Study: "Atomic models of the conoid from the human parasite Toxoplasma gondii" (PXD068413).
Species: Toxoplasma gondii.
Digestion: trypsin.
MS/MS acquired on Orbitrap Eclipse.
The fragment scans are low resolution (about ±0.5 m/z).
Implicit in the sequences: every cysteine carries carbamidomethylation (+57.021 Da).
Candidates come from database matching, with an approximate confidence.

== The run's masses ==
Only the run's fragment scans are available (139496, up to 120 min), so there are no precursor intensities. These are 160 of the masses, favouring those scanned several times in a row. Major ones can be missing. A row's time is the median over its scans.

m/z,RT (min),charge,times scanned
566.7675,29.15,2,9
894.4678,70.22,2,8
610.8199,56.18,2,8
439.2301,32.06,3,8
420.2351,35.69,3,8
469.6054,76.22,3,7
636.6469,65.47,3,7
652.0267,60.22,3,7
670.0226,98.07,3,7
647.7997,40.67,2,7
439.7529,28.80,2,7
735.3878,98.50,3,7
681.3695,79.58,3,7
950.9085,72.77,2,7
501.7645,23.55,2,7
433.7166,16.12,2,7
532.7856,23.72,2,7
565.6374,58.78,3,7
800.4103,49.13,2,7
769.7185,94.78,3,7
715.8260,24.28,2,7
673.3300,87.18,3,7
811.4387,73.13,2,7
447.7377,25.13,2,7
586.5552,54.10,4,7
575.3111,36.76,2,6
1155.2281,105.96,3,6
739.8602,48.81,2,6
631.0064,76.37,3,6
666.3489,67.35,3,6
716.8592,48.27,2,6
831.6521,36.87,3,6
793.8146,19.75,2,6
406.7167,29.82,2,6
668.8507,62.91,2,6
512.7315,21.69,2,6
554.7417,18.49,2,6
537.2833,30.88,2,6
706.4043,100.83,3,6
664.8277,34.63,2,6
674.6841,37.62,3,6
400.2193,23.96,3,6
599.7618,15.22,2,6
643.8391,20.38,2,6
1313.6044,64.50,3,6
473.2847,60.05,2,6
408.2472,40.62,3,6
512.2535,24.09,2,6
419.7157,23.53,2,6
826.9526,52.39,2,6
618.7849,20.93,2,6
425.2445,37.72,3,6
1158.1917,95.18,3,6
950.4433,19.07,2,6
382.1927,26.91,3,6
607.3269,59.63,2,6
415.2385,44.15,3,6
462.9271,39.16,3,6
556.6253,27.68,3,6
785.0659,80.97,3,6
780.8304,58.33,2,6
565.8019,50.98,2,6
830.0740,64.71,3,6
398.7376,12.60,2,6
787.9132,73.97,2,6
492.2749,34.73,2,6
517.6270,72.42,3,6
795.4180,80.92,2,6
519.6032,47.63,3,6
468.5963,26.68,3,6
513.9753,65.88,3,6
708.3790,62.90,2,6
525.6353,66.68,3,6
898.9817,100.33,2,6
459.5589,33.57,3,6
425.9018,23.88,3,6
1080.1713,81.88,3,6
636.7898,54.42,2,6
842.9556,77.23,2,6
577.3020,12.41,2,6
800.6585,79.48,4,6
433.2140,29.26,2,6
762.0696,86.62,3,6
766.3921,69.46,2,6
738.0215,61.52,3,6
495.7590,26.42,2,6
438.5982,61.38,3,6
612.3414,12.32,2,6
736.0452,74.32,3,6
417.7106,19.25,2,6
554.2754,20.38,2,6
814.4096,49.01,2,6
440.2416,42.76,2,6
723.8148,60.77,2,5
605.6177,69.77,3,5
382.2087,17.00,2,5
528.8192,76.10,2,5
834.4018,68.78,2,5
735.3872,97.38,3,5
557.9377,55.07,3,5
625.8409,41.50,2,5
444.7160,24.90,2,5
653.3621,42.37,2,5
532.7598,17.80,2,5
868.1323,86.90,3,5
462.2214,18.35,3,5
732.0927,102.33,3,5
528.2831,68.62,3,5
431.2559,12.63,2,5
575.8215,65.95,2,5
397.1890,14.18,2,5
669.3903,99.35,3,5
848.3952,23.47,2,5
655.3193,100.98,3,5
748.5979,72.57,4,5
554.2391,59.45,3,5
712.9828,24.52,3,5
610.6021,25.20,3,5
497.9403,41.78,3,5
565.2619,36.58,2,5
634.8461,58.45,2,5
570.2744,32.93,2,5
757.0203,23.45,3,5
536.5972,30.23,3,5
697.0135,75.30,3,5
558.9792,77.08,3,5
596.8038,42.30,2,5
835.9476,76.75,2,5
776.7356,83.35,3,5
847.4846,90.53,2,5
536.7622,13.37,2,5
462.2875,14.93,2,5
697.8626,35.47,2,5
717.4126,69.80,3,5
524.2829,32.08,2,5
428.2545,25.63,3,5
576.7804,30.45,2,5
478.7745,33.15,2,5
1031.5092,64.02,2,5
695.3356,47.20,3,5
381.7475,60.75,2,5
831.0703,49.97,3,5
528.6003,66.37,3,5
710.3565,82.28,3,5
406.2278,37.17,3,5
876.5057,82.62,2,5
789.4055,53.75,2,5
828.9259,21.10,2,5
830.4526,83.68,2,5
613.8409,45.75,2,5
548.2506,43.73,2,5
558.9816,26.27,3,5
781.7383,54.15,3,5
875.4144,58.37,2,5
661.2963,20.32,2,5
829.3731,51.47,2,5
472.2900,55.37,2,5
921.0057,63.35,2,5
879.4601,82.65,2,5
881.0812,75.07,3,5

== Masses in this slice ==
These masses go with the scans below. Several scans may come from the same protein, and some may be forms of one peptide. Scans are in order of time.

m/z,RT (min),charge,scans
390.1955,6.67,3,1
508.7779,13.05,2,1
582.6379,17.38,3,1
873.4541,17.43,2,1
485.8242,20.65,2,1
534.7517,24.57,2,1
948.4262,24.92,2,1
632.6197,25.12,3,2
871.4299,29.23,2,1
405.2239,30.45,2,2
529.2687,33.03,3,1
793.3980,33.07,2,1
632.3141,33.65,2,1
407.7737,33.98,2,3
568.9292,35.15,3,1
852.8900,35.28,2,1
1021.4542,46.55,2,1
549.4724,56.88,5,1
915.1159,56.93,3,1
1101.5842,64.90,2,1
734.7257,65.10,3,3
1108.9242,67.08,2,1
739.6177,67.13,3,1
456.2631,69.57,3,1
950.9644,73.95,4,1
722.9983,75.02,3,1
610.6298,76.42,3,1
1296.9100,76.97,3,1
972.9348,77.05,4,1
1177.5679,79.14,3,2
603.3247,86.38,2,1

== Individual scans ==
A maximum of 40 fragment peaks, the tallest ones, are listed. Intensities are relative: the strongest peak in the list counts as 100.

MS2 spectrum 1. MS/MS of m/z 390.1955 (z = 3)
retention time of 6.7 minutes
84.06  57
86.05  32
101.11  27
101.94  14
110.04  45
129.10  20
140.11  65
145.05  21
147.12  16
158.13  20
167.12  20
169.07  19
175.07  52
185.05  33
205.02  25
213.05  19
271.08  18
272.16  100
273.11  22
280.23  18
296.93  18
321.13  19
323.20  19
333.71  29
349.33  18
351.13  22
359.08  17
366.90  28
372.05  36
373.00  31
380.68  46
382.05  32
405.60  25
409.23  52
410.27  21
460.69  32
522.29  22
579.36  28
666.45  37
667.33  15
Top hit: ETQGSSGLHPR [firm]
Annotation:
84.06  57 = unknown
86.05  32 = immonium L/I
101.11  27 = unknown
101.94  14 = unknown
110.04  45 = immonium H
129.10  20 = unknown
140.11  65 = unknown
145.05  21 = unknown
147.12  16 = unknown
158.13  20 = y1-17
167.12  20 = unknown
169.07  19 = unknown
175.07  52 = y1
185.05  33 = unknown
205.02  25 = unknown
213.05  19 = b2-18
271.08  18 = y8^3
272.16  100 = y2
273.11  22 = unknown
280.23  18 = unknown
296.93  18 = unknown
321.13  19 = unknown
323.20  19 = unknown
333.71  29 = y6^2
349.33  18 = unknown
351.13  22 = unknown
359.08  17 = b3
366.90  28 = unknown
372.05  36 = unknown
373.00  31 = unknown
380.68  46 = b8^2
382.05  32 = unknown
405.60  25 = y8^2
409.23  52 = y3
410.27  21 = unknown
460.69  32 = unknown
522.29  22 = y4
579.36  28 = y5
666.45  37 = y6
667.33  15 = y6+i

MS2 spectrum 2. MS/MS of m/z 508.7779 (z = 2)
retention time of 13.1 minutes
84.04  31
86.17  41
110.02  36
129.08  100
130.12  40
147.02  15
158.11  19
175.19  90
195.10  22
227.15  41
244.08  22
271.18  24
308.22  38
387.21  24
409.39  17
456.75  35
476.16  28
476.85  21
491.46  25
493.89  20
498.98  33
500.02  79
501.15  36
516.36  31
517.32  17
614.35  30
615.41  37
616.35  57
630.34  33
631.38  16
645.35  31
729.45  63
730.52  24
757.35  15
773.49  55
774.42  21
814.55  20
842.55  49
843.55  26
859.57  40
Top hit: SRQEEVIR [firm]
Annotation:
84.04  31 = unknown
86.17  41 = immonium L/I
110.02  36 = unknown
129.08  100 = unknown
130.12  40 = unknown
147.02  15 = unknown
158.11  19 = y1-17
175.19  90 = y1
195.10  22 = unknown
227.15  41 = b2-17
244.08  22 = b2
271.18  24 = y2-17
308.22  38 = unknown
387.21  24 = y3 or y6^2
409.39  17 = unknown
456.75  35 = unknown
476.16  28 = unknown
476.85  21 = unknown
491.46  25 = unknown
493.89  20 = unknown
498.98  33 = unknown
500.02  79 = prec-18^2
501.15  36 = unknown
516.36  31 = y4
517.32  17 = unknown
614.35  30 = unknown
615.41  37 = unknown
616.35  57 = unknown
630.34  33 = b5
631.38  16 = b5+i
645.35  31 = y5
729.45  63 = b6
730.52  24 = b6+i
757.35  15 = unknown
773.49  55 = y6
774.42  21 = y6+i
814.55  20 = unknown
842.55  49 = b7
843.55  26 = b7+i
859.57  40 = unknown

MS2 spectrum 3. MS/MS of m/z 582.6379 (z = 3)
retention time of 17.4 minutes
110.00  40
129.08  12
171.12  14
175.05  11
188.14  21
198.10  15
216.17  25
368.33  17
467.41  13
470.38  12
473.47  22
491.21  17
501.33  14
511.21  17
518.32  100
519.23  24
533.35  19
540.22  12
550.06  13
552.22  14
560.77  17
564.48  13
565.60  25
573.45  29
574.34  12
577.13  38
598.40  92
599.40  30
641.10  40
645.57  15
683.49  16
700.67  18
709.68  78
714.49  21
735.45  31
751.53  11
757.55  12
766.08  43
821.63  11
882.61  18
Top hit: NTIHNFHFHPTRPK [firm]
Annotation:
110.00  40 = immonium H
129.08  12 = y1-18
171.12  14 = unknown
175.05  11 = unknown
188.14  21 = a2
198.10  15 = b2-18
216.17  25 = b2
368.33  17 = y6^2
467.41  13 = unknown
470.38  12 = unknown
473.47  22 = y11^3
491.21  17 = unknown
501.33  14 = y4
511.21  17 = y12^3
518.32  100 = unknown
519.23  24 = unknown
533.35  19 = unknown
540.22  12 = unknown
550.06  13 = unknown
552.22  14 = unknown
560.77  17 = unknown
564.48  13 = unknown
565.60  25 = unknown
573.45  29 = unknown
574.34  12 = unknown
577.13  38 = unknown
598.40  92 = y5
599.40  30 = y5+i
641.10  40 = y10^2
645.57  15 = unknown
683.49  16 = unknown
700.67  18 = unknown
709.68  78 = y11^2
714.49  21 = unknown
735.45  31 = y6
751.53  11 = unknown
757.55  12 = unknown
766.08  43 = y12^2
821.63  11 = unknown
882.61  18 = y7

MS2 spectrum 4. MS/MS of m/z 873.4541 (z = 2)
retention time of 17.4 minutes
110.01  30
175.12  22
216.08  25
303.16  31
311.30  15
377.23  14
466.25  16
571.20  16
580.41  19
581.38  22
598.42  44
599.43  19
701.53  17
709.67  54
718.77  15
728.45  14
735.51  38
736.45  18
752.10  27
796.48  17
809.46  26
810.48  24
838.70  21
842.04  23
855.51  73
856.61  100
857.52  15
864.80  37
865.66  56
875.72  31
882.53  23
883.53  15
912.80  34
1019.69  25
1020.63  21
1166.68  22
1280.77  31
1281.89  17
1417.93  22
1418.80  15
Same neutral mass as scan 3, in a different charge state and at about the same time. Shared peaks include scan 3's b2, y5, y6, y7 and y11^2.
Top hit: NTIHNFHFHPTRPK [firm]
Annotation:
110.01  30 = immonium H
175.12  22 = unknown
216.08  25 = b2
303.16  31 = unknown
311.30  15 = b3-18
377.23  14 = unknown
466.25  16 = b4
571.20  16 = unknown
580.41  19 = b5 or y5-18
581.38  22 = y5-17
598.42  44 = y5
599.43  19 = y5+i
701.53  17 = unknown
709.67  54 = y11^2
718.77  15 = unknown
728.45  14 = unknown
735.51  38 = y6
736.45  18 = y6+i
752.10  27 = b12^2
796.48  17 = unknown
809.46  26 = unknown
810.48  24 = unknown
838.70  21 = unknown
842.04  23 = unknown
855.51  73 = unknown
856.61  100 = unknown
857.52  15 = unknown
864.80  37 = prec-18^2
865.66  56 = unknown
875.72  31 = unknown
882.53  23 = y7
883.53  15 = y7+i
912.80  34 = unknown
1019.69  25 = y8
1020.63  21 = unknown
1166.68  22 = y9
1280.77  31 = y10
1281.89  17 = y10+i
1417.93  22 = y11
1418.80  15 = y11+i

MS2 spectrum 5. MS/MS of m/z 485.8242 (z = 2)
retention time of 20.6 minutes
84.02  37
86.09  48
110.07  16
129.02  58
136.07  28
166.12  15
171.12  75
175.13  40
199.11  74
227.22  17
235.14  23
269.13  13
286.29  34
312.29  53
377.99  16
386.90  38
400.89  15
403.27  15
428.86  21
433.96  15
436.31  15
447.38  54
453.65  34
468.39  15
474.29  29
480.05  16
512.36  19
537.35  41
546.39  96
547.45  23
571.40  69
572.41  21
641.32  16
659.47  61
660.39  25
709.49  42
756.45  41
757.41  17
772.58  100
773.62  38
Top hit: VVLIVGSKR [firm]
Annotation:
84.02  37 = unknown
86.09  48 = immonium L/I
110.07  16 = unknown
129.02  58 = unknown
136.07  28 = unknown
166.12  15 = unknown
171.12  75 = a2
175.13  40 = y1
199.11  74 = b2
227.22  17 = unknown
235.14  23 = unknown
269.13  13 = unknown
286.29  34 = unknown
312.29  53 = b3
377.99  16 = y7-18^2
386.90  38 = y7^2
400.89  15 = unknown
403.27  15 = unknown
428.86  21 = unknown
433.96  15 = unknown
436.31  15 = y8^2
447.38  54 = y4
453.65  34 = unknown
468.39  15 = unknown
474.29  29 = unknown
480.05  16 = unknown
512.36  19 = unknown
537.35  41 = unknown
546.39  96 = y5
547.45  23 = y5+i
571.40  69 = unknown
572.41  21 = unknown
641.32  16 = unknown
659.47  61 = y6
660.39  25 = y6+i
709.49  42 = unknown
756.45  41 = unknown
757.41  17 = unknown
772.58  100 = y7
773.62  38 = y7+i

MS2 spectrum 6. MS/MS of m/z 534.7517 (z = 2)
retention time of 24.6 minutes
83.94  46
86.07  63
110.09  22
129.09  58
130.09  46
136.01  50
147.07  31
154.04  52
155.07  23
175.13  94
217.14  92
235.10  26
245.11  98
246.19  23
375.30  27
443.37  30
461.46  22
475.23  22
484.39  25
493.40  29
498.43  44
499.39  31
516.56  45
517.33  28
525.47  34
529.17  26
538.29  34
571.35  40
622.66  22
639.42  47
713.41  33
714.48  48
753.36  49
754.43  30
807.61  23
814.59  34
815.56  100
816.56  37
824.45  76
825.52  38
Top hit: DEANTYLSR [firm]
Annotation:
83.94  46 = unknown
86.07  63 = immonium L/I
110.09  22 = unknown
129.09  58 = unknown
130.09  46 = unknown
136.01  50 = immonium Y
147.07  31 = unknown
154.04  52 = unknown
155.07  23 = unknown
175.13  94 = y1
217.14  92 = a2
235.10  26 = unknown
245.11  98 = b2
246.19  23 = unknown
375.30  27 = y3
443.37  30 = unknown
461.46  22 = unknown
475.23  22 = unknown
484.39  25 = unknown
493.40  29 = unknown
498.43  44 = unknown
499.39  31 = unknown
516.56  45 = unknown
517.33  28 = unknown
525.47  34 = prec-18^2
529.17  26 = unknown
538.29  34 = y4
571.35  40 = unknown
622.66  22 = unknown
639.42  47 = y5
713.41  33 = unknown
714.48  48 = unknown
753.36  49 = y6
754.43  30 = y6+i
807.61  23 = unknown
814.59  34 = unknown
815.56  100 = unknown
816.56  37 = unknown
824.45  76 = y7
825.52  38 = y7+i

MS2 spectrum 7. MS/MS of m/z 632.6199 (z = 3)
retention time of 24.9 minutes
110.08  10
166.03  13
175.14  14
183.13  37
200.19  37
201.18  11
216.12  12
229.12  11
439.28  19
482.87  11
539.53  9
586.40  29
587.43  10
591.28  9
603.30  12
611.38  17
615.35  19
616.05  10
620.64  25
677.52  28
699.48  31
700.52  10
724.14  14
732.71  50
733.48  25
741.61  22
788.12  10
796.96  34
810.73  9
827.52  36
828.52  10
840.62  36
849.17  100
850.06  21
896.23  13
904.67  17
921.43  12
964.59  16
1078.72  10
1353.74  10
Top hit: AQSQQDCNHQLFYTR [firm]
Annotation:
110.08  10 = immonium H
166.03  13 = unknown
175.14  14 = y1
183.13  37 = b2-17
200.19  37 = b2
201.18  11 = unknown
216.12  12 = unknown
229.12  11 = unknown
439.28  19 = y3
482.87  11 = y7^2
539.53  9 = unknown
586.40  29 = y4
587.43  10 = y4+i
591.28  9 = unknown
603.30  12 = unknown
611.38  17 = unknown
615.35  19 = unknown
616.05  10 = unknown
620.64  25 = unknown
677.52  28 = y10^2
699.48  31 = y5
700.52  10 = y5+i
724.14  14 = unknown
732.71  50 = unknown
733.48  25 = unknown
741.61  22 = y11^2
788.12  10 = unknown
796.96  34 = unknown
810.73  9 = b13^2
827.52  36 = y6
828.52  10 = y6+i
840.62  36 = unknown
849.17  100 = y13^2
850.06  21 = unknown
896.23  13 = unknown
904.67  17 = unknown
921.43  12 = unknown
964.59  16 = y7
1078.72  10 = y8
1353.74  10 = y10

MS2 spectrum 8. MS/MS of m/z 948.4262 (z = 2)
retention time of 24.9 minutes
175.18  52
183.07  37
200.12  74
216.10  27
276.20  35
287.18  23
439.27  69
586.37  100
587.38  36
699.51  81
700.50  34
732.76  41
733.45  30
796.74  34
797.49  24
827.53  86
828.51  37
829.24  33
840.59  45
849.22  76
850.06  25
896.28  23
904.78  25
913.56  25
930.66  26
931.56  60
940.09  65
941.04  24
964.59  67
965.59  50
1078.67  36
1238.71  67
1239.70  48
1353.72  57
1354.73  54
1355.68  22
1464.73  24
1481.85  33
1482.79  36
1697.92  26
The same neutral mass as scan 7, in a different charge state and at about the same time. Shared peaks include that scan's y3, y4, y5, y6, y7, y8, y10 and y13^2.
Top hit: AQSQQDCNHQLFYTR [firm]
Annotation:
175.18  52 = y1
183.07  37 = b2-17
200.12  74 = b2
216.10  27 = unknown
276.20  35 = y2
287.18  23 = b3
439.27  69 = y3
586.37  100 = y4
587.38  36 = y4+i
699.51  81 = y5
700.50  34 = y5+i
732.76  41 = unknown
733.45  30 = unknown
796.74  34 = unknown
797.49  24 = unknown
827.53  86 = y6
828.51  37 = y6+i
829.24  33 = unknown
840.59  45 = unknown
849.22  76 = y13^2
850.06  25 = unknown
896.28  23 = unknown
904.78  25 = unknown
913.56  25 = unknown
930.66  26 = unknown
931.56  60 = unknown
940.09  65 = unknown
941.04  24 = unknown
964.59  67 = y7
965.59  50 = y7+i
1078.67  36 = y8
1238.71  67 = y9
1239.70  48 = y9+i
1353.72  57 = y10
1354.73  54 = y10+i
1355.68  22 = unknown
1464.73  24 = y11-17
1481.85  33 = y11
1482.79  36 = y11+i
1697.92  26 = unknown

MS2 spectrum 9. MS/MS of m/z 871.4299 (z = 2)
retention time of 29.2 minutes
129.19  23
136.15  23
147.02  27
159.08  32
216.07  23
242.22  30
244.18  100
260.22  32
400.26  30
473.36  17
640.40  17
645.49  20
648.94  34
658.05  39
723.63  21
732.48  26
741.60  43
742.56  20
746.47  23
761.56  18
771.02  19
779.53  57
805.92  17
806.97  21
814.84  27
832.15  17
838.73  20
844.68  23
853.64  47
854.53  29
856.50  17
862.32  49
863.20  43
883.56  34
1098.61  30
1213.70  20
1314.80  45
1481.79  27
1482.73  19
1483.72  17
Top hit: LAGWTDNTHTATAGTPK [firm]
Annotation:
129.19  23 = y1-18
136.15  23 = unknown
147.02  27 = y1
159.08  32 = immonium W
216.07  23 = unknown
242.22  30 = b3
244.18  100 = y2
260.22  32 = unknown
400.26  30 = a4
473.36  17 = y5
640.40  17 = unknown
645.49  20 = y7
648.94  34 = y13-18^2
658.05  39 = y13^2
723.63  21 = unknown
732.48  26 = unknown
741.60  43 = unknown
742.56  20 = unknown
746.47  23 = y8
761.56  18 = unknown
771.02  19 = unknown
779.53  57 = y15^2
805.92  17 = y16-18^2
806.97  21 = unknown
814.84  27 = y16^2
832.15  17 = unknown
838.73  20 = unknown
844.68  23 = unknown
853.64  47 = unknown
854.53  29 = unknown
856.50  17 = unknown
862.32  49 = prec-18^2
863.20  43 = unknown
883.56  34 = y9
1098.61  30 = y11
1213.70  20 = y12
1314.80  45 = y13
1481.79  27 = b15-17
1482.73  19 = unknown
1483.72  17 = unknown

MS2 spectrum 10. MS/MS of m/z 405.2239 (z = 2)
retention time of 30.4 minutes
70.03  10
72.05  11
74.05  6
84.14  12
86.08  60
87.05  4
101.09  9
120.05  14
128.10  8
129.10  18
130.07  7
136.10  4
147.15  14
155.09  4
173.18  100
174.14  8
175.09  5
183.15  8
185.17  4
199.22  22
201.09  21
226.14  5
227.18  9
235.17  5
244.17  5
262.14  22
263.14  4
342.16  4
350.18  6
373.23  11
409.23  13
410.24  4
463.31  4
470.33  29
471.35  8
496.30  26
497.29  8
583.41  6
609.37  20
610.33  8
Top hit: TVISFDK [firm]
Annotation:
70.03  10 = unknown
72.05  11 = immonium V
74.05  6 = a1
84.14  12 = unknown
86.08  60 = immonium L/I
87.05  4 = unknown
101.09  9 = unknown
120.05  14 = immonium F
128.10  8 = unknown
129.10  18 = y1-18
130.07  7 = unknown
136.10  4 = unknown
147.15  14 = y1
155.09  4 = unknown
173.18  100 = a2
174.14  8 = unknown
175.09  5 = unknown
183.15  8 = b2-18
185.17  4 = unknown
199.22  22 = unknown
201.09  21 = b2
226.14  5 = unknown
227.18  9 = unknown
235.17  5 = unknown
244.17  5 = y2-18
262.14  22 = y2
263.14  4 = unknown
342.16  4 = unknown
350.18  6 = unknown
373.23  11 = a4
409.23  13 = y3
410.24  4 = y3+i
463.31  4 = unknown
470.33  29 = unknown
471.35  8 = unknown
496.30  26 = y4
497.29  8 = y4+i
583.41  6 = unknown
609.37  20 = y5
610.33  8 = y5+i

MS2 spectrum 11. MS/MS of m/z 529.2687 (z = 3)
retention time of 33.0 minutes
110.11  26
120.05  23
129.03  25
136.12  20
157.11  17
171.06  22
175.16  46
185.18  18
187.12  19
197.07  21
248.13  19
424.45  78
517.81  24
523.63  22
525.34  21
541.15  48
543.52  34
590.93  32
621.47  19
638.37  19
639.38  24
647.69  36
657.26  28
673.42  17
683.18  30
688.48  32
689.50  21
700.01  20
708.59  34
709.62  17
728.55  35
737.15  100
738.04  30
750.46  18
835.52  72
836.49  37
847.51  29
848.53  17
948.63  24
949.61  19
Top hit: LGNTDHIFFTQHR [firm]
Annotation:
110.11  26 = immonium H
120.05  23 = immonium F
129.03  25 = unknown
136.12  20 = unknown
157.11  17 = unknown
171.06  22 = b2
175.16  46 = y1
185.18  18 = unknown
187.12  19 = unknown
197.07  21 = unknown
248.13  19 = unknown
424.45  78 = unknown
517.81  24 = unknown
523.63  22 = unknown
525.34  21 = unknown
541.15  48 = y4
543.52  34 = y8^2
590.93  32 = unknown
621.47  19 = unknown
638.37  19 = b6
639.38  24 = unknown
647.69  36 = unknown
657.26  28 = unknown
673.42  17 = unknown
683.18  30 = unknown
688.48  32 = y5
689.50  21 = unknown
700.01  20 = unknown
708.59  34 = y11^2
709.62  17 = unknown
728.55  35 = unknown
737.15  100 = y12^2
738.04  30 = unknown
750.46  18 = unknown
835.52  72 = y6
836.49  37 = y6+i
847.51  29 = unknown
848.53  17 = unknown
948.63  24 = y7
949.61  19 = unknown

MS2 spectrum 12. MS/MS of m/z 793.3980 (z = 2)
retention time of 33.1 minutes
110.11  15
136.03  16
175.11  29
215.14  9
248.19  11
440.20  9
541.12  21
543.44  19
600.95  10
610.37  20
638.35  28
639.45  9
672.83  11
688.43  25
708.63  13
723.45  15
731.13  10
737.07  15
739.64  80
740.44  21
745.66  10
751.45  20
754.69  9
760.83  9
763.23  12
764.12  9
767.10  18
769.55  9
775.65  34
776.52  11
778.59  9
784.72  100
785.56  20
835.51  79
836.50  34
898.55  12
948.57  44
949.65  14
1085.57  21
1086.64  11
The same neutral mass as scan 11, in a different charge state and at about the same time. The peaks in common include that scan's b6, y1, y5, y6, y7, y8^2, y11^2 and y12^2.
Top hit: LGNTDHIFFTQHR [firm]
Annotation:
110.11  15 = immonium H
136.03  16 = unknown
175.11  29 = y1
215.14  9 = unknown
248.19  11 = unknown
440.20  9 = y3
541.12  21 = unknown
543.44  19 = y8^2
600.95  10 = y9^2
610.37  20 = a6
638.35  28 = b6
639.45  9 = b6+i
672.83  11 = unknown
688.43  25 = y5
708.63  13 = y11^2
723.45  15 = a7
731.13  10 = unknown
737.07  15 = y12^2
739.64  80 = unknown
740.44  21 = unknown
745.66  10 = unknown
751.45  20 = b7
754.69  9 = unknown
760.83  9 = unknown
763.23  12 = unknown
764.12  9 = unknown
767.10  18 = unknown
769.55  9 = unknown
775.65  34 = unknown
776.52  11 = unknown
778.59  9 = unknown
784.72  100 = prec-18^2
785.56  20 = unknown
835.51  79 = y6
836.50  34 = y6+i
898.55  12 = b8
948.57  44 = y7
949.65  14 = y7+i
1085.57  21 = y8
1086.64  11 = y8+i

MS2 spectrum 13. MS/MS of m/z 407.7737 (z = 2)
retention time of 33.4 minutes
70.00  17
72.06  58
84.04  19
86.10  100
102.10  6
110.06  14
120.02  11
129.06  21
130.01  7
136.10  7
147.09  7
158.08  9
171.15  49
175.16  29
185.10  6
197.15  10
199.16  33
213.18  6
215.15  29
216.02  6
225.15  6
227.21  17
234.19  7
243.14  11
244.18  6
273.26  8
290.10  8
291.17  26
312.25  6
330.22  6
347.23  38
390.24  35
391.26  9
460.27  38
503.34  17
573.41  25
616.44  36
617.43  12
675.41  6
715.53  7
Against scan 5, this peptide measures about 156.10 Da lighter. The peaks in common include scan 5's b2 and b3. Shifted by that mass: scan 5's y4 to 291.17 (y3 here), y5 to 390.24 (y4 here), y6 to 503.34 (y5 here), y7 to 616.44 (y6 here).
Top hit: VVLIVGSK [firm]
Annotation:
70.00  17 = unknown
72.06  58 = unknown
84.04  19 = unknown
86.10  100 = immonium L/I
102.10  6 = unknown
110.06  14 = unknown
120.02  11 = unknown
129.06  21 = y1-18
130.01  7 = unknown
136.10  7 = unknown
147.09  7 = y1
158.08  9 = unknown
171.15  49 = a2
175.16  29 = unknown
185.10  6 = unknown
197.15  10 = unknown
199.16  33 = b2
213.18  6 = unknown
215.15  29 = unknown
216.02  6 = unknown
225.15  6 = unknown
227.21  17 = unknown
234.19  7 = y2
243.14  11 = y5-18^2
244.18  6 = unknown
273.26  8 = y3-18
290.10  8 = unknown
291.17  26 = y3
312.25  6 = b3
330.22  6 = unknown
347.23  38 = unknown
390.24  35 = y4
391.26  9 = y4+i
460.27  38 = unknown
503.34  17 = y5
573.41  25 = unknown
616.44  36 = y6
617.43  12 = y6+i
675.41  6 = unknown
715.53  7 = y7

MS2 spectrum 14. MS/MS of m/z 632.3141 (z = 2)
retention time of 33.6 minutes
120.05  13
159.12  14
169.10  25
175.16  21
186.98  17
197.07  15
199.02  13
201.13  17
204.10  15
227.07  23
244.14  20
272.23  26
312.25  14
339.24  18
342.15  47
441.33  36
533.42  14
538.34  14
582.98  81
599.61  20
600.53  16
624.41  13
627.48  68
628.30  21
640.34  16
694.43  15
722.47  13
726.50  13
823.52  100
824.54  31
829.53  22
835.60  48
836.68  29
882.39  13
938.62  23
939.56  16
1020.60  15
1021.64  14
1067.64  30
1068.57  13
Top hit: VPEDPVPEEPR [firm]
Annotation:
120.05  13 = unknown
159.12  14 = unknown
169.10  25 = a2
175.16  21 = y1
186.98  17 = unknown
197.07  15 = unknown
199.02  13 = unknown
201.13  17 = unknown
204.10  15 = unknown
227.07  23 = unknown
244.14  20 = unknown
272.23  26 = y2
312.25  14 = unknown
339.24  18 = unknown
342.15  47 = unknown
441.33  36 = b4
533.42  14 = unknown
538.34  14 = b5
582.98  81 = y10^2
599.61  20 = unknown
600.53  16 = unknown
624.41  13 = unknown
627.48  68 = y5
628.30  21 = y5+i
640.34  16 = unknown
694.43  15 = unknown
722.47  13 = unknown
726.50  13 = y6
823.52  100 = y7
824.54  31 = y7+i
829.53  22 = unknown
835.60  48 = unknown
836.68  29 = unknown
882.39  13 = unknown
938.62  23 = y8
939.56  16 = y8+i
1020.60  15 = unknown
1021.64  14 = unknown
1067.64  30 = y9
1068.57  13 = y9+i

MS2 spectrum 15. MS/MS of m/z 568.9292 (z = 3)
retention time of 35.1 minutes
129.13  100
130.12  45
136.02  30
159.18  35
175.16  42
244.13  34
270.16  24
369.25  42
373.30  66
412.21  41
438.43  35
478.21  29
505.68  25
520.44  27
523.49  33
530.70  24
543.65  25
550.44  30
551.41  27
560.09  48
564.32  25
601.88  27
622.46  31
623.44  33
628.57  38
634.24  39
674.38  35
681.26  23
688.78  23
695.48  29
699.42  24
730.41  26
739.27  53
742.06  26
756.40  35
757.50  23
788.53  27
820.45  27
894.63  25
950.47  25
Top hit: KVPGDVCEGGWM[+15.9949]PEK [good]
Annotation:
129.13  100 = y1-18
130.12  45 = unknown
136.02  30 = unknown
159.18  35 = immonium W
175.16  42 = unknown
244.13  34 = unknown
270.16  24 = unknown
369.25  42 = unknown
373.30  66 = y3
412.21  41 = unknown
438.43  35 = unknown
478.21  29 = unknown
505.68  25 = unknown
520.44  27 = y4
523.49  33 = unknown
530.70  24 = unknown
543.65  25 = unknown
550.44  30 = unknown
551.41  27 = unknown
560.09  48 = unknown
564.32  25 = unknown
601.88  27 = unknown
622.46  31 = unknown
623.44  33 = unknown
628.57  38 = unknown
634.24  39 = unknown
674.38  35 = unknown
681.26  23 = unknown
688.78  23 = unknown
695.48  29 = unknown
699.42  24 = unknown
730.41  26 = y13-18^2
739.27  53 = y13^2
742.06  26 = unknown
756.40  35 = b7
757.50  23 = unknown
788.53  27 = unknown
820.45  27 = y7
894.63  25 = unknown
950.47  25 = unknown

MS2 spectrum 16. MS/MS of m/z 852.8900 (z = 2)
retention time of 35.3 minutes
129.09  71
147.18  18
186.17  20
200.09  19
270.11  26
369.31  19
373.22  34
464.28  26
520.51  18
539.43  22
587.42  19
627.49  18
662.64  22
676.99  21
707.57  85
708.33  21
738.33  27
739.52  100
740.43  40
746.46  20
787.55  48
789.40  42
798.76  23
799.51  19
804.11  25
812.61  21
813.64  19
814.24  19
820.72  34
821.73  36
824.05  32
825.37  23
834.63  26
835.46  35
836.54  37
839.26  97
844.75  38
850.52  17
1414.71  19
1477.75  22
Same neutral mass as scan 15, in a different charge state and at about the same time. Shared peaks include scan 15's y3, y4, y7 and y13^2.
Top hit: KVPGDVCEGGWM[+15.9949]PEK [good]
Annotation:
129.09  71 = y1-18
147.18  18 = y1
186.17  20 = unknown
200.09  19 = a2
270.11  26 = unknown
369.31  19 = unknown
373.22  34 = y3
464.28  26 = unknown
520.51  18 = y4
539.43  22 = unknown
587.42  19 = unknown
627.49  18 = unknown
662.64  22 = y11^2
676.99  21 = unknown
707.57  85 = unknown
708.33  21 = unknown
738.33  27 = b7-18
739.52  100 = y13^2
740.43  40 = unknown
746.46  20 = y6-17
787.55  48 = unknown
789.40  42 = unknown
798.76  23 = unknown
799.51  19 = unknown
804.11  25 = unknown
812.61  21 = unknown
813.64  19 = unknown
814.24  19 = unknown
820.72  34 = y7
821.73  36 = unknown
824.05  32 = unknown
825.37  23 = unknown
834.63  26 = unknown
835.46  35 = unknown
836.54  37 = unknown
839.26  97 = unknown
844.75  38 = unknown
850.52  17 = unknown
1414.71  19 = unknown
1477.75  22 = y13

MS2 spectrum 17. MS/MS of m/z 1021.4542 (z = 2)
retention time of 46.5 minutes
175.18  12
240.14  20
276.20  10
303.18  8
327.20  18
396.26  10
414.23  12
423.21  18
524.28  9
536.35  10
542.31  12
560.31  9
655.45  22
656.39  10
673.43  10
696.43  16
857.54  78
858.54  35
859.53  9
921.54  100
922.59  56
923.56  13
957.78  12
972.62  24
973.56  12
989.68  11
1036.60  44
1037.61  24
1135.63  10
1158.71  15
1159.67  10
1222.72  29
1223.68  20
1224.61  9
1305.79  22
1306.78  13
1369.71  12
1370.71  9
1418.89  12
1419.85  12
Top hit: EQSSQLM[+15.9949]SVDPQCIM[+15.9949]TR [firm]
Annotation:
175.18  12 = y1
240.14  20 = b2-18
276.20  10 = y2
303.18  8 = unknown
327.20  18 = b3-18
396.26  10 = unknown
414.23  12 = b4-18
423.21  18 = y3
524.28  9 = unknown
536.35  10 = y4
542.31  12 = b5-18
560.31  9 = b5
655.45  22 = b6-18
656.39  10 = unknown
673.43  10 = b6
696.43  16 = y5
857.54  78 = unknown
858.54  35 = unknown
859.53  9 = unknown
921.54  100 = y7
922.59  56 = y7+i
923.56  13 = unknown
957.78  12 = unknown
972.62  24 = unknown
973.56  12 = unknown
989.68  11 = unknown
1036.60  44 = y8
1037.61  24 = y8+i
1135.63  10 = y9
1158.71  15 = unknown
1159.67  10 = unknown
1222.72  29 = y10
1223.68  20 = y10+i
1224.61  9 = unknown
1305.79  22 = unknown
1306.78  13 = unknown
1369.71  12 = y11
1370.71  9 = y11+i
1418.89  12 = unknown
1419.85  12 = unknown

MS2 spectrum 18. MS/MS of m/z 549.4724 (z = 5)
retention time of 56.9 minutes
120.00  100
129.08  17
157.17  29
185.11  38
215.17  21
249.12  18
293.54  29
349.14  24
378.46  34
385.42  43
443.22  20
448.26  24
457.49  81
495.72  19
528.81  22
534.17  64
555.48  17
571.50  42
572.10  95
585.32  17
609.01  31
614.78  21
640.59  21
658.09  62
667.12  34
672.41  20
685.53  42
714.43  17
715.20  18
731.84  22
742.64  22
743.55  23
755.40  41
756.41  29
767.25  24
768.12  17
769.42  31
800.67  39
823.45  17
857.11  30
Top hit: SPKPTEDFELDDSRPLFPSHVSSR [firm]
Annotation:
120.00  100 = immonium F
129.08  17 = unknown
157.17  29 = unknown
185.11  38 = b2
215.17  21 = unknown
249.12  18 = unknown
293.54  29 = unknown
349.14  24 = y3
378.46  34 = b7^2
385.42  43 = y7^2
443.22  20 = unknown
448.26  24 = y4
457.49  81 = y12^3
495.72  19 = y13^3
528.81  22 = unknown
534.17  64 = y14^3
555.48  17 = unknown
571.50  42 = unknown
572.10  95 = unknown
585.32  17 = y5
609.01  31 = unknown
614.78  21 = y16^3
640.59  21 = unknown
658.09  62 = unknown
667.12  34 = unknown
672.41  20 = y6
685.53  42 = y12^2
714.43  17 = unknown
715.20  18 = unknown
731.84  22 = unknown
742.64  22 = unknown
743.55  23 = unknown
755.40  41 = b7
756.41  29 = unknown
767.25  24 = unknown
768.12  17 = unknown
769.42  31 = y7
800.67  39 = y14^2
823.45  17 = unknown
857.11  30 = y15^2

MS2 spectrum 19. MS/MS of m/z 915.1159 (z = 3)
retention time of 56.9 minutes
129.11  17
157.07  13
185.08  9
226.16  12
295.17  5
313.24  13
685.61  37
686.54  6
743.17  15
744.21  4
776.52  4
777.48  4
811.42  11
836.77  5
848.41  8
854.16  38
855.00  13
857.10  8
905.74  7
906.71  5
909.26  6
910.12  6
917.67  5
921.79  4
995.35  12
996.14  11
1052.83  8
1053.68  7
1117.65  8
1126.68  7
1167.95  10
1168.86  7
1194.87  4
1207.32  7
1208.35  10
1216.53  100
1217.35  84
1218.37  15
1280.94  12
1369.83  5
Same neutral mass as scan 18, in a different charge state and at about the same time. Shared peaks include scan 18's b2, y12^2 and y15^2.
Top hit: SPKPTEDFELDDSRPLFPSHVSSR [good]
Annotation:
129.11  17 = unknown
157.07  13 = unknown
185.08  9 = b2
226.16  12 = unknown
295.17  5 = b3-18
313.24  13 = b3
685.61  37 = y12^2
686.54  6 = unknown
743.17  15 = y13^2
744.21  4 = unknown
776.52  4 = unknown
777.48  4 = unknown
811.42  11 = y21^3
836.77  5 = unknown
848.41  8 = unknown
854.16  38 = y22^3
855.00  13 = unknown
857.10  8 = y15^2
905.74  7 = b16-18^2
906.71  5 = unknown
909.26  6 = prec-18^3
910.12  6 = unknown
917.67  5 = unknown
921.79  4 = y16^2
995.35  12 = y17^2
996.14  11 = unknown
1052.83  8 = y18^2
1053.68  7 = unknown
1117.65  8 = unknown
1126.68  7 = unknown
1167.95  10 = y20^2
1168.86  7 = unknown
1194.87  4 = unknown
1207.32  7 = y21-18^2
1208.35  10 = unknown
1216.53  100 = y21^2
1217.35  84 = unknown
1218.37  15 = unknown
1280.94  12 = unknown
1369.83  5 = y12

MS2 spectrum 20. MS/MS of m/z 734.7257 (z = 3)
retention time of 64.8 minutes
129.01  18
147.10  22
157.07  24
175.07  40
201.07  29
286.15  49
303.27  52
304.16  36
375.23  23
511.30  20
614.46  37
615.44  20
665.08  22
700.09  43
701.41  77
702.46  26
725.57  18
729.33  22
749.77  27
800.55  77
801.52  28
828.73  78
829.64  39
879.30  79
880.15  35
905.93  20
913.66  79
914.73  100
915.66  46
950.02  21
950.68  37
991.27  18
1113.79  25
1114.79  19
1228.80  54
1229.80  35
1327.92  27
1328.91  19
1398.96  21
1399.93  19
Top hit: SSEAATGTVAVDSIIVSPVDKR [firm]
Annotation:
129.01  18 = unknown
147.10  22 = a2
157.07  24 = b2-18 or y1-18
175.07  40 = b2 or y1
201.07  29 = unknown
286.15  49 = b3-18
303.27  52 = y2
304.16  36 = unknown
375.23  23 = b4
511.30  20 = unknown
614.46  37 = y5
615.44  20 = unknown
665.08  22 = unknown
700.09  43 = y13^2
701.41  77 = y6
702.46  26 = y6+i
725.57  18 = unknown
729.33  22 = unknown
749.77  27 = y14^2
800.55  77 = y7
801.52  28 = y7+i
828.73  78 = y16^2
829.64  39 = unknown
879.30  79 = y17^2
880.15  35 = unknown
905.93  20 = unknown
913.66  79 = y8
914.73  100 = y18^2
915.66  46 = unknown
950.02  21 = y19^2
950.68  37 = unknown
991.27  18 = unknown
1113.79  25 = y10
1114.79  19 = y10+i
1228.80  54 = y11
1229.80  35 = y11+i
1327.92  27 = y12
1328.91  19 = y12+i
1398.96  21 = y13
1399.93  19 = y13+i

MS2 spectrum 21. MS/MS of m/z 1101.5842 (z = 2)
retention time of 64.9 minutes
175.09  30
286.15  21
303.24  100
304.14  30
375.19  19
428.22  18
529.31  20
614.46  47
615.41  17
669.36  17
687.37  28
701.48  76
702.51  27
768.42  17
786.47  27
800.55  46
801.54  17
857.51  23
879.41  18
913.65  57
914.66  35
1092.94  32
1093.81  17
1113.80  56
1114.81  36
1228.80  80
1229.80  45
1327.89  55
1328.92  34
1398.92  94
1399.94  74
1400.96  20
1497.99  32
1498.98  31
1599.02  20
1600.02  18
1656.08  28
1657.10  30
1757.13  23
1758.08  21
Same neutral mass as scan 20, at another charge and at about the same time. Recurring here: scan 20's y6, y7, y8, y10, y11, y12, y13 and y17^2.
Top hit: SSEAATGTVAVDSIIVSPVDKR [firm]
Annotation:
175.09  30 = b2 or y1
286.15  21 = b3-18
303.24  100 = y2
304.14  30 = unknown
375.19  19 = b4
428.22  18 = b5-18
529.31  20 = b6-18
614.46  47 = y5
615.41  17 = y5+i
669.36  17 = unknown
687.37  28 = b8-18
701.48  76 = y6
702.51  27 = y6+i
768.42  17 = unknown
786.47  27 = b9-18
800.55  46 = y7
801.54  17 = y7+i
857.51  23 = b10-18
879.41  18 = y17^2
913.65  57 = y8
914.66  35 = y8+i
1092.94  32 = prec-18^2
1093.81  17 = unknown
1113.80  56 = y10
1114.81  36 = y10+i
1228.80  80 = y11
1229.80  45 = y11+i
1327.89  55 = y12
1328.92  34 = y12+i
1398.92  94 = y13
1399.94  74 = y13+i
1400.96  20 = unknown
1497.99  32 = y14
1498.98  31 = y14+i
1599.02  20 = y15
1600.02  18 = y15+i
1656.08  28 = y16
1657.10  30 = y16+i
1757.13  23 = y17
1758.08  21 = y17+i

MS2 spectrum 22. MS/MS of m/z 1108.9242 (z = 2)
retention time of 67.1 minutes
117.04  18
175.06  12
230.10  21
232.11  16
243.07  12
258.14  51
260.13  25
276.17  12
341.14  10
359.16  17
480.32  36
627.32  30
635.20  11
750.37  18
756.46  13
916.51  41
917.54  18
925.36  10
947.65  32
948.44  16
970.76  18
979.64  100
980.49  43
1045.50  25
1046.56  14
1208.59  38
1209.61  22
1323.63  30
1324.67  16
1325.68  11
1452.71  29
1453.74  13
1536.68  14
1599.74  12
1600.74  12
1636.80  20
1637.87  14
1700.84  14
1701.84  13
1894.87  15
Top hit: VCPCTM[+15.9949]EDYECEFGFTR [firm]
Annotation:
117.04  18 = unknown
175.06  12 = y1
230.10  21 = unknown
232.11  16 = a2
243.07  12 = unknown
258.14  51 = y2-18
260.13  25 = b2
276.17  12 = y2
341.14  10 = unknown
359.16  17 = unknown
480.32  36 = y4
627.32  30 = y5
635.20  11 = unknown
750.37  18 = unknown
756.46  13 = y6
916.51  41 = y7
917.54  18 = y7+i
925.36  10 = unknown
947.65  32 = unknown
948.44  16 = unknown
970.76  18 = unknown
979.64  100 = y15^2
980.49  43 = unknown
1045.50  25 = y8
1046.56  14 = y8+i
1208.59  38 = y9
1209.61  22 = y9+i
1323.63  30 = y10
1324.67  16 = y10+i
1325.68  11 = unknown
1452.71  29 = y11
1453.74  13 = y11+i
1536.68  14 = unknown
1599.74  12 = y12
1600.74  12 = y12+i
1636.80  20 = unknown
1637.87  14 = unknown
1700.84  14 = y13
1701.84  13 = y13+i
1894.87  15 = unknown

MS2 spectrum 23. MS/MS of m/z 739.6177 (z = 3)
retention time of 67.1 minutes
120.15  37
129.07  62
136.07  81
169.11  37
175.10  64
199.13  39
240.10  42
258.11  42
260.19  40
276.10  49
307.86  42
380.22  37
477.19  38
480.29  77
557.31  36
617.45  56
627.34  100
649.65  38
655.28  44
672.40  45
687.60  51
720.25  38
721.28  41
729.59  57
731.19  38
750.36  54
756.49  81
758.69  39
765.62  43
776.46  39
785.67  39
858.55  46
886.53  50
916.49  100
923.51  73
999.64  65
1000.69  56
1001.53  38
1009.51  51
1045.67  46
Same neutral mass as scan 22, in a different charge state and at about the same time. Shared peaks include scan 22's b2, y1, y2, y4, y5, y6, y7 and y8.
Top hit: VCPCTM[+15.9949]EDYECEFGFTR [firm]
Annotation:
120.15  37 = immonium F
129.07  62 = unknown
136.07  81 = immonium Y
169.11  37 = unknown
175.10  64 = y1
199.13  39 = unknown
240.10  42 = unknown
258.11  42 = unknown
260.19  40 = b2
276.10  49 = y2
307.86  42 = unknown
380.22  37 = unknown
477.19  38 = unknown
480.29  77 = y4
557.31  36 = unknown
617.45  56 = unknown
627.34  100 = y5
649.65  38 = unknown
655.28  44 = unknown
672.40  45 = unknown
687.60  51 = unknown
720.25  38 = unknown
721.28  41 = unknown
729.59  57 = unknown
731.19  38 = b11^2
750.36  54 = unknown
756.49  81 = y6
758.69  39 = unknown
765.62  43 = unknown
776.46  39 = unknown
785.67  39 = unknown
858.55  46 = unknown
886.53  50 = unknown
916.49  100 = y7
923.51  73 = unknown
999.64  65 = unknown
1000.69  56 = unknown
1001.53  38 = unknown
1009.51  51 = b8
1045.67  46 = y8

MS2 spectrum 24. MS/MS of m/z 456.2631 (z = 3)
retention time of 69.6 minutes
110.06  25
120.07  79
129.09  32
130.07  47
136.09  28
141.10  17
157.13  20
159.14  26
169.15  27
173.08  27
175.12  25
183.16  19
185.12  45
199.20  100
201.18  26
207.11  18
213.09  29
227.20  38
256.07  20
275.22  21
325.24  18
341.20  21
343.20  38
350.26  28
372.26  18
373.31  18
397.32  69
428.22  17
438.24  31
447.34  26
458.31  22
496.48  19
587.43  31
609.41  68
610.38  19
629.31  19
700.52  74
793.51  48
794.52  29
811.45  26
Top hit: LLISFPSPDHIK [fair]
Annotation:
110.06  25 = immonium H
120.07  79 = immonium F
129.09  32 = y1-18
130.07  47 = unknown
136.09  28 = unknown
141.10  17 = unknown
157.13  20 = unknown
159.14  26 = unknown
169.15  27 = unknown
173.08  27 = unknown
175.12  25 = unknown
183.16  19 = unknown
185.12  45 = unknown
199.20  100 = a2
201.18  26 = unknown
207.11  18 = unknown
213.09  29 = unknown
227.20  38 = b2
256.07  20 = unknown
275.22  21 = unknown
325.24  18 = unknown
341.20  21 = unknown
343.20  38 = y9^3
350.26  28 = unknown
372.26  18 = unknown
373.31  18 = unknown
397.32  69 = y3
428.22  17 = b8^2
438.24  31 = unknown
447.34  26 = unknown
458.31  22 = unknown
496.48  19 = unknown
587.43  31 = unknown
609.41  68 = y5
610.38  19 = y5+i
629.31  19 = unknown
700.52  74 = unknown
793.51  48 = y7
794.52  29 = y7+i
811.45  26 = unknown

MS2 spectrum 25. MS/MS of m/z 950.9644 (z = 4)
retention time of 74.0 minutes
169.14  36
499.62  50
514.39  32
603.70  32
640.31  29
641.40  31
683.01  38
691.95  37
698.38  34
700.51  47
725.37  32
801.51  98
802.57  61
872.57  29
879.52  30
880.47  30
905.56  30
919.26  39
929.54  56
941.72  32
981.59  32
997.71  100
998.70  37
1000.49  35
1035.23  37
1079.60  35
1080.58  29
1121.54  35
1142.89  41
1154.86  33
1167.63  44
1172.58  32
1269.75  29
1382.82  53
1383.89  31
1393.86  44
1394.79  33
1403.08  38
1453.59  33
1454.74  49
Top hit: NRTECAFAEGQEVELEEKPLPSDSSPVTSVELPR [good]
Annotation:
169.14  36 = unknown
499.62  50 = y9^2
514.39  32 = y4
603.70  32 = unknown
640.31  29 = unknown
641.40  31 = unknown
683.01  38 = unknown
691.95  37 = unknown
698.38  34 = unknown
700.51  47 = y6
725.37  32 = unknown
801.51  98 = y7
802.57  61 = y7+i
872.57  29 = unknown
879.52  30 = b7
880.47  30 = unknown
905.56  30 = unknown
919.26  39 = unknown
929.54  56 = unknown
941.72  32 = unknown
981.59  32 = unknown
997.71  100 = y9
998.70  37 = y9+i
1000.49  35 = unknown
1035.23  37 = unknown
1079.60  35 = b9
1080.58  29 = b9+i
1121.54  35 = unknown
1142.89  41 = unknown
1154.86  33 = unknown
1167.63  44 = unknown
1172.58  32 = unknown
1269.75  29 = unknown
1382.82  53 = unknown
1383.89  31 = unknown
1393.86  44 = b25-18^2 or b12
1394.79  33 = unknown
1403.08  38 = b25^2
1453.59  33 = unknown
1454.74  49 = unknown

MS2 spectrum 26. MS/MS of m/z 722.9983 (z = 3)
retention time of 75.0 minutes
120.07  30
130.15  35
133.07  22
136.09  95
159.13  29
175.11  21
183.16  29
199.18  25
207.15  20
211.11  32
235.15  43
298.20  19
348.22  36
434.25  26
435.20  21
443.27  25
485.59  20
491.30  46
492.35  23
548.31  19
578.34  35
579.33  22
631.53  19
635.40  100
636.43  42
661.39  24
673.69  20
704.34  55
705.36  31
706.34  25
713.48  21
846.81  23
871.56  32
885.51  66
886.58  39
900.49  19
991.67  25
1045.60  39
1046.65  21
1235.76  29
Top hit: YAILSTWTDACYSGSGTASR [firm]
Annotation:
120.07  30 = unknown
130.15  35 = unknown
133.07  22 = unknown
136.09  95 = immonium Y
159.13  29 = immonium W
175.11  21 = y1
183.16  29 = unknown
199.18  25 = unknown
207.15  20 = a2
211.11  32 = unknown
235.15  43 = b2
298.20  19 = unknown
348.22  36 = b3
434.25  26 = y4
435.20  21 = unknown
443.27  25 = b4-18 or y9^2
485.59  20 = unknown
491.30  46 = y5
492.35  23 = unknown
548.31  19 = b5
578.34  35 = y6
579.33  22 = unknown
631.53  19 = unknown
635.40  100 = y7
636.43  42 = y7+i
661.39  24 = unknown
673.69  20 = unknown
704.34  55 = y8-18
705.36  31 = y8-18+i
706.34  25 = unknown
713.48  21 = unknown
846.81  23 = unknown
871.56  32 = unknown
885.51  66 = y9
886.58  39 = y9+i
900.49  19 = unknown
991.67  25 = unknown
1045.60  39 = y10
1046.65  21 = y10+i
1235.76  29 = unknown

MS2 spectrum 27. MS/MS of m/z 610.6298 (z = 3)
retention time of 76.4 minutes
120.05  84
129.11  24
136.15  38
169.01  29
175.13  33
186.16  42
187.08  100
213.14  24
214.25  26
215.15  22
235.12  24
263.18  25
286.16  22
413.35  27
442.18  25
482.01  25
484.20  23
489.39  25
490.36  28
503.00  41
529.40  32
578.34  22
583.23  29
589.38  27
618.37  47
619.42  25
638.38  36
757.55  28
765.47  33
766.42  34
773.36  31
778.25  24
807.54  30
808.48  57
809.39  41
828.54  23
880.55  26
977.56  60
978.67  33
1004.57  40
Top hit: NVDLM[+15.9949]YTPDFGATITR [firm]
Annotation:
120.05  84 = immonium F
129.11  24 = unknown
136.15  38 = immonium Y
169.01  29 = unknown
175.13  33 = y1
186.16  42 = a2
187.08  100 = unknown
213.14  24 = unknown
214.25  26 = b2
215.15  22 = unknown
235.12  24 = unknown
263.18  25 = unknown
286.16  22 = unknown
413.35  27 = unknown
442.18  25 = b4
482.01  25 = unknown
484.20  23 = unknown
489.39  25 = y9^2
490.36  28 = y4
503.00  41 = unknown
529.40  32 = unknown
578.34  22 = unknown
583.23  29 = unknown
589.38  27 = b5
618.37  47 = y6
619.42  25 = y6+i
638.38  36 = unknown
757.55  28 = unknown
765.47  33 = y7
766.42  34 = unknown
773.36  31 = unknown
778.25  24 = b14^2
807.54  30 = unknown
808.48  57 = unknown
809.39  41 = unknown
828.54  23 = b15^2
880.55  26 = y8
977.56  60 = y9
978.67  33 = y9+i
1004.57  40 = unknown

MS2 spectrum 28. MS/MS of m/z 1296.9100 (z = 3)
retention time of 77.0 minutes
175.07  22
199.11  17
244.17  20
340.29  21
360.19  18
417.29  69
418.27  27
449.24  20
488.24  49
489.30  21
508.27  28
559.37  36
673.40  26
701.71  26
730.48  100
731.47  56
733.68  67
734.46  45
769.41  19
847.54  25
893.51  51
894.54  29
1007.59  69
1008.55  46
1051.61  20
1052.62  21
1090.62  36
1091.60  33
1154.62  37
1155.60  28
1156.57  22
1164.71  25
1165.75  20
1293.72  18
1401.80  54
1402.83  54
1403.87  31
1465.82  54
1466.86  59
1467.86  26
Top hit: SKYEPELGFIEAEQDENEEDAPTLM[+15.9949]NYGNAAGGQR [firm]
Annotation:
175.07  22 = y1
199.11  17 = b2-17
244.17  20 = unknown
340.29  21 = unknown
360.19  18 = y3
417.29  69 = y4
418.27  27 = y4+i
449.24  20 = unknown
488.24  49 = y5
489.30  21 = y5+i
508.27  28 = b4
559.37  36 = y6
673.40  26 = y7
701.71  26 = unknown
730.48  100 = y8
731.47  56 = y8+i
733.68  67 = y14^2
734.46  45 = unknown
769.41  19 = unknown
847.54  25 = b7
893.51  51 = y9
894.54  29 = y9+i
1007.59  69 = y10
1008.55  46 = y10+i
1051.61  20 = b9
1052.62  21 = unknown
1090.62  36 = unknown
1091.60  33 = unknown
1154.62  37 = y11
1155.60  28 = y11+i
1156.57  22 = unknown
1164.71  25 = b10
1165.75  20 = b10+i
1293.72  18 = b11
1401.80  54 = unknown
1402.83  54 = unknown
1403.87  31 = unknown
1465.82  54 = y14
1466.86  59 = y14+i
1467.86  26 = unknown

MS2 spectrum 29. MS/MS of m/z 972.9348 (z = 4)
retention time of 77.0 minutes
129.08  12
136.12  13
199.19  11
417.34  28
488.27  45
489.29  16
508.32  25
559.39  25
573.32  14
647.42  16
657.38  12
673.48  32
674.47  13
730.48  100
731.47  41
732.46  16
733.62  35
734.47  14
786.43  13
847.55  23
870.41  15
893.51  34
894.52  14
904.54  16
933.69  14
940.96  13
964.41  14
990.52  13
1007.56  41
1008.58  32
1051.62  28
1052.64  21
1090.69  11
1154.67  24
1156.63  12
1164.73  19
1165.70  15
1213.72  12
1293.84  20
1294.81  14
The same neutral mass as scan 28, at another charge and at about the same time. Shared peaks include scan 28's y5, y6, y7, y8, y9, y10, y11 and y14^2.
Top hit: SKYEPELGFIEAEQDENEEDAPTLM[+15.9949]NYGNAAGGQR [firm]
Annotation:
129.08  12 = unknown
136.12  13 = immonium Y
199.19  11 = b2-17
417.34  28 = y4
488.27  45 = y5
489.29  16 = y5+i
508.32  25 = b4
559.39  25 = y6
573.32  14 = unknown
647.42  16 = b11^2
657.38  12 = unknown
673.48  32 = y7
674.47  13 = y7+i
730.48  100 = y8
731.47  41 = y8+i
732.46  16 = unknown
733.62  35 = y14^2
734.47  14 = unknown
786.43  13 = unknown
847.55  23 = b7
870.41  15 = unknown
893.51  34 = y9
894.52  14 = y9+i
904.54  16 = b8
933.69  14 = b16^2
940.96  13 = unknown
964.41  14 = unknown
990.52  13 = b17^2 or y10-17
1007.56  41 = y10
1008.58  32 = y10+i
1051.62  28 = b9
1052.64  21 = b9+i
1090.69  11 = unknown
1154.67  24 = y11
1156.63  12 = unknown
1164.73  19 = b10
1165.70  15 = b10+i
1213.72  12 = unknown
1293.84  20 = b11
1294.81  14 = b11+i

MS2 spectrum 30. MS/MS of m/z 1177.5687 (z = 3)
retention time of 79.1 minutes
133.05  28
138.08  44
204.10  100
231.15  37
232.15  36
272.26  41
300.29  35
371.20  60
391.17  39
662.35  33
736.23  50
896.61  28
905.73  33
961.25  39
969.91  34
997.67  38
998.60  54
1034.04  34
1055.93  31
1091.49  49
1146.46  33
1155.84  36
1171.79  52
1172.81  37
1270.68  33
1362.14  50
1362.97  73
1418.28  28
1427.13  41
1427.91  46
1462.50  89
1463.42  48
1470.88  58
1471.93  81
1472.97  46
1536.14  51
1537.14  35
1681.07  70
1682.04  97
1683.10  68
Top hit: TECAFAEGQEVELEEKPLPSDSSPVTSVELPR [good]
Annotation:
133.05  28 = unknown
138.08  44 = unknown
204.10  100 = unknown
231.15  37 = b2
232.15  36 = unknown
272.26  41 = y2
300.29  35 = unknown
371.20  60 = unknown
391.17  39 = b3
662.35  33 = b6-18
736.23  50 = unknown
896.61  28 = unknown
905.73  33 = unknown
961.25  39 = unknown
969.91  34 = y18^2
997.67  38 = y9
998.60  54 = unknown
1034.04  34 = y19^2
1055.93  31 = unknown
1091.49  49 = unknown
1146.46  33 = unknown
1155.84  36 = unknown
1171.79  52 = unknown
1172.81  37 = unknown
1270.68  33 = unknown
1362.14  50 = y25^2
1362.97  73 = unknown
1418.28  28 = unknown
1427.13  41 = unknown
1427.91  46 = unknown
1462.50  89 = unknown
1463.42  48 = unknown
1470.88  58 = y14
1471.93  81 = unknown
1472.97  46 = unknown
1536.14  51 = unknown
1537.14  35 = unknown
1681.07  70 = y16
1682.04  97 = unknown
1683.10  68 = unknown

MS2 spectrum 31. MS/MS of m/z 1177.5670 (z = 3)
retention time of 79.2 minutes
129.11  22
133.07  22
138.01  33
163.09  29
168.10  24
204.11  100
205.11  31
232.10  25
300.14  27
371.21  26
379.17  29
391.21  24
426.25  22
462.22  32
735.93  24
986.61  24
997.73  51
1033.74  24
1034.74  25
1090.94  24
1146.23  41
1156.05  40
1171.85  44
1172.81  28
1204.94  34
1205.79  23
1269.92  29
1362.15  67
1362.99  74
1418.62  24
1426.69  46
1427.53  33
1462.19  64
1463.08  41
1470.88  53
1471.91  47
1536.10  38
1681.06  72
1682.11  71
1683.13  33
Same precursor as scan 30 and at about the same time. Shared peaks include scan 30's b3, y9, y14, y16 and y25^2.
Top hit: TECAFAEGQEVELEEKPLPSDSSPVTSVELPR [good]
Annotation:
129.11  22 = unknown
133.07  22 = unknown
138.01  33 = unknown
163.09  29 = unknown
168.10  24 = unknown
204.11  100 = unknown
205.11  31 = unknown
232.10  25 = unknown
300.14  27 = unknown
371.21  26 = unknown
379.17  29 = unknown
391.21  24 = b3
426.25  22 = unknown
462.22  32 = b4
735.93  24 = y14^2
986.61  24 = unknown
997.73  51 = y9
1033.74  24 = unknown
1034.74  25 = unknown
1090.94  24 = y20^2
1146.23  41 = y21-18^2
1156.05  40 = unknown
1171.85  44 = unknown
1172.81  28 = unknown
1204.94  34 = y22^2
1205.79  23 = unknown
1269.92  29 = unknown
1362.15  67 = y25^2
1362.99  74 = unknown
1418.62  24 = unknown
1426.69  46 = y26^2
1427.53  33 = unknown
1462.19  64 = y27^2
1463.08  41 = unknown
1470.88  53 = y14
1471.91  47 = y14+i
1536.10  38 = unknown
1681.06  72 = y16
1682.11  71 = y16+i
1683.13  33 = unknown

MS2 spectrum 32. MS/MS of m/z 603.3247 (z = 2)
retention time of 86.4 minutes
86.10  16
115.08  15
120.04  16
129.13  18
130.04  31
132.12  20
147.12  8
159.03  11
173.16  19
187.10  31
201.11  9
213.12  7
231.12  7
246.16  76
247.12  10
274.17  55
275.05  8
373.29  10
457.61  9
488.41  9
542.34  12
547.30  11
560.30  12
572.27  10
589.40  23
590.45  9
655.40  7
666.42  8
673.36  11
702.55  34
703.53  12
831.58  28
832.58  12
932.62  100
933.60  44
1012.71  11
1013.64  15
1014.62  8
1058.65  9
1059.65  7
Top hit: SWTEITDLLK [firm]
Annotation:
86.10  16 = immonium L/I
115.08  15 = unknown
120.04  16 = unknown
129.13  18 = y1-18
130.04  31 = unknown
132.12  20 = unknown
147.12  8 = y1
159.03  11 = immonium W
173.16  19 = unknown
187.10  31 = unknown
201.11  9 = unknown
213.12  7 = unknown
231.12  7 = unknown
246.16  76 = a2
247.12  10 = unknown
274.17  55 = b2
275.05  8 = unknown
373.29  10 = y3
457.61  9 = unknown
488.41  9 = y4
542.34  12 = unknown
547.30  11 = unknown
560.30  12 = unknown
572.27  10 = unknown
589.40  23 = y5
590.45  9 = y5+i
655.40  7 = unknown
666.42  8 = unknown
673.36  11 = unknown
702.55  34 = y6
703.53  12 = y6+i
831.58  28 = y7
832.58  12 = y7+i
932.62  100 = y8
933.60  44 = y8+i
1012.71  11 = unknown
1013.64  15 = unknown
1014.62  8 = unknown
1058.65  9 = unknown
1059.65  7 = b9

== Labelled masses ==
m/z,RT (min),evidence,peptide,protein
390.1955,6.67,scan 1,ETQGSSGLHPR,"Sortilin, putative (S8F3E1)"
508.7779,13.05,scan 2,SRQEEVIR,"Sortilin, putative (S8F3E1)"
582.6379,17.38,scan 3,NTIHNFHFHPTRPK,"Sortilin, putative (S8F3E1)"
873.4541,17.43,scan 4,NTIHNFHFHPTRPK,"Sortilin, putative (S8F3E1)"
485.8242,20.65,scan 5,VVLIVGSKR,"Sortilin, putative (S8F3E1)"
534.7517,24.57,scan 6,DEANTYLSR,"Sortilin, putative (S8F3E1)"
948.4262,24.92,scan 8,AQSQQDCNHQLFYTR,"Sortilin, putative (S8F3E1)"
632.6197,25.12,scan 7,AQSQQDCNHQLFYTR,"Sortilin, putative (S8F3E1)"
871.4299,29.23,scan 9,LAGWTDNTHTATAGTPK,GRA9
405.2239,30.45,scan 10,TVISFDK,"Sortilin, putative (S8F3E1)"
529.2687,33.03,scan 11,LGNTDHIFFTQHR,"Sortilin, putative (S8F3E1)"
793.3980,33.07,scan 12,LGNTDHIFFTQHR,"Sortilin, putative (S8F3E1)"
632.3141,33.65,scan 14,VPEDPVPEEPR,GRA9
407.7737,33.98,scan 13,VVLIVGSK,"Sortilin, putative (S8F3E1)"
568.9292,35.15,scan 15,KVPGDVCEGGWM[+15.9949]PEK,"Sortilin, putative (S8F3E1)"
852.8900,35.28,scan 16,KVPGDVCEGGWM[+15.9949]PEK,"Sortilin, putative (S8F3E1)"
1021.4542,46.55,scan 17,EQSSQLM[+15.9949]SVDPQCIM[+15.9949]TR,GRA9
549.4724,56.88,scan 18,SPKPTEDFELDDSRPLFPSHVSSR,"Sortilin, putative (S8F3E1)"
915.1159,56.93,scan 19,SPKPTEDFELDDSRPLFPSHVSSR,"Sortilin, putative (S8F3E1)"
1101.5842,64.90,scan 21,SSEAATGTVAVDSIIVSPVDKR,"Sortilin, putative (S8F3E1)"
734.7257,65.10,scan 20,SSEAATGTVAVDSIIVSPVDKR,"Sortilin, putative (S8F3E1)"
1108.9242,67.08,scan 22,VCPCTM[+15.9949]EDYECEFGFTR,"Sortilin, putative (S8F3E1)"
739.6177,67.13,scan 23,VCPCTM[+15.9949]EDYECEFGFTR,"Sortilin, putative (S8F3E1)"
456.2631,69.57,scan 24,LLISFPSPDHIK (uncertain),"GRA9, if the peptide is right"
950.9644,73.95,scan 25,NRTECAFAEGQEVELEEKPLPSDSSPVTSVELPR,GRA9
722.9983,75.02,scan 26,YAILSTWTDACYSGSGTASR,"Sortilin, putative (S8F3E1)"
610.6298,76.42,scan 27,NVDLM[+15.9949]YTPDFGATITR,"Sortilin, putative (S8F3E1)"
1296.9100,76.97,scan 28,SKYEPELGFIEAEQDENEEDAPTLM[+15.9949]NYGNAAGGQR,"Sortilin, putative (S8F3E1)"
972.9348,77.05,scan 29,SKYEPELGFIEAEQDENEEDAPTLM[+15.9949]NYGNAAGGQR,"Sortilin, putative (S8F3E1)"
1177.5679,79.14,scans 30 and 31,TECAFAEGQEVELEEKPLPSDSSPVTSVELPR,GRA9
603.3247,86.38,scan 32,SWTEITDLLK,"Sortilin, putative (S8F3E1)"

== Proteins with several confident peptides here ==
- Scans 1, 2, 3, 4, 5, 6, 7, 8, 10, 11, 12, 13, 15, 16, 18, 19, 20, 21, 22, 23, 26, 27, 28, 29 and 32: 17 peptides of Sortilin, putative (TGME49_290160, S8F3E1). These scans cover residues 173-213, 232-280, 303-315, 330-345, 514-528, 595-603, 762-778, 829-843, 932-966 and 974-1008 of its 1033 residues.
- Scans 9, 14, 17, 25, 30 and 31: 5 peptides of Dense granule protein GRA9 (GRA9, A0A125YVM0). These scans cover residues 45-55, 189-205, 212-228 and 277-310 of its 318 residues. Scan 24 may belong here too.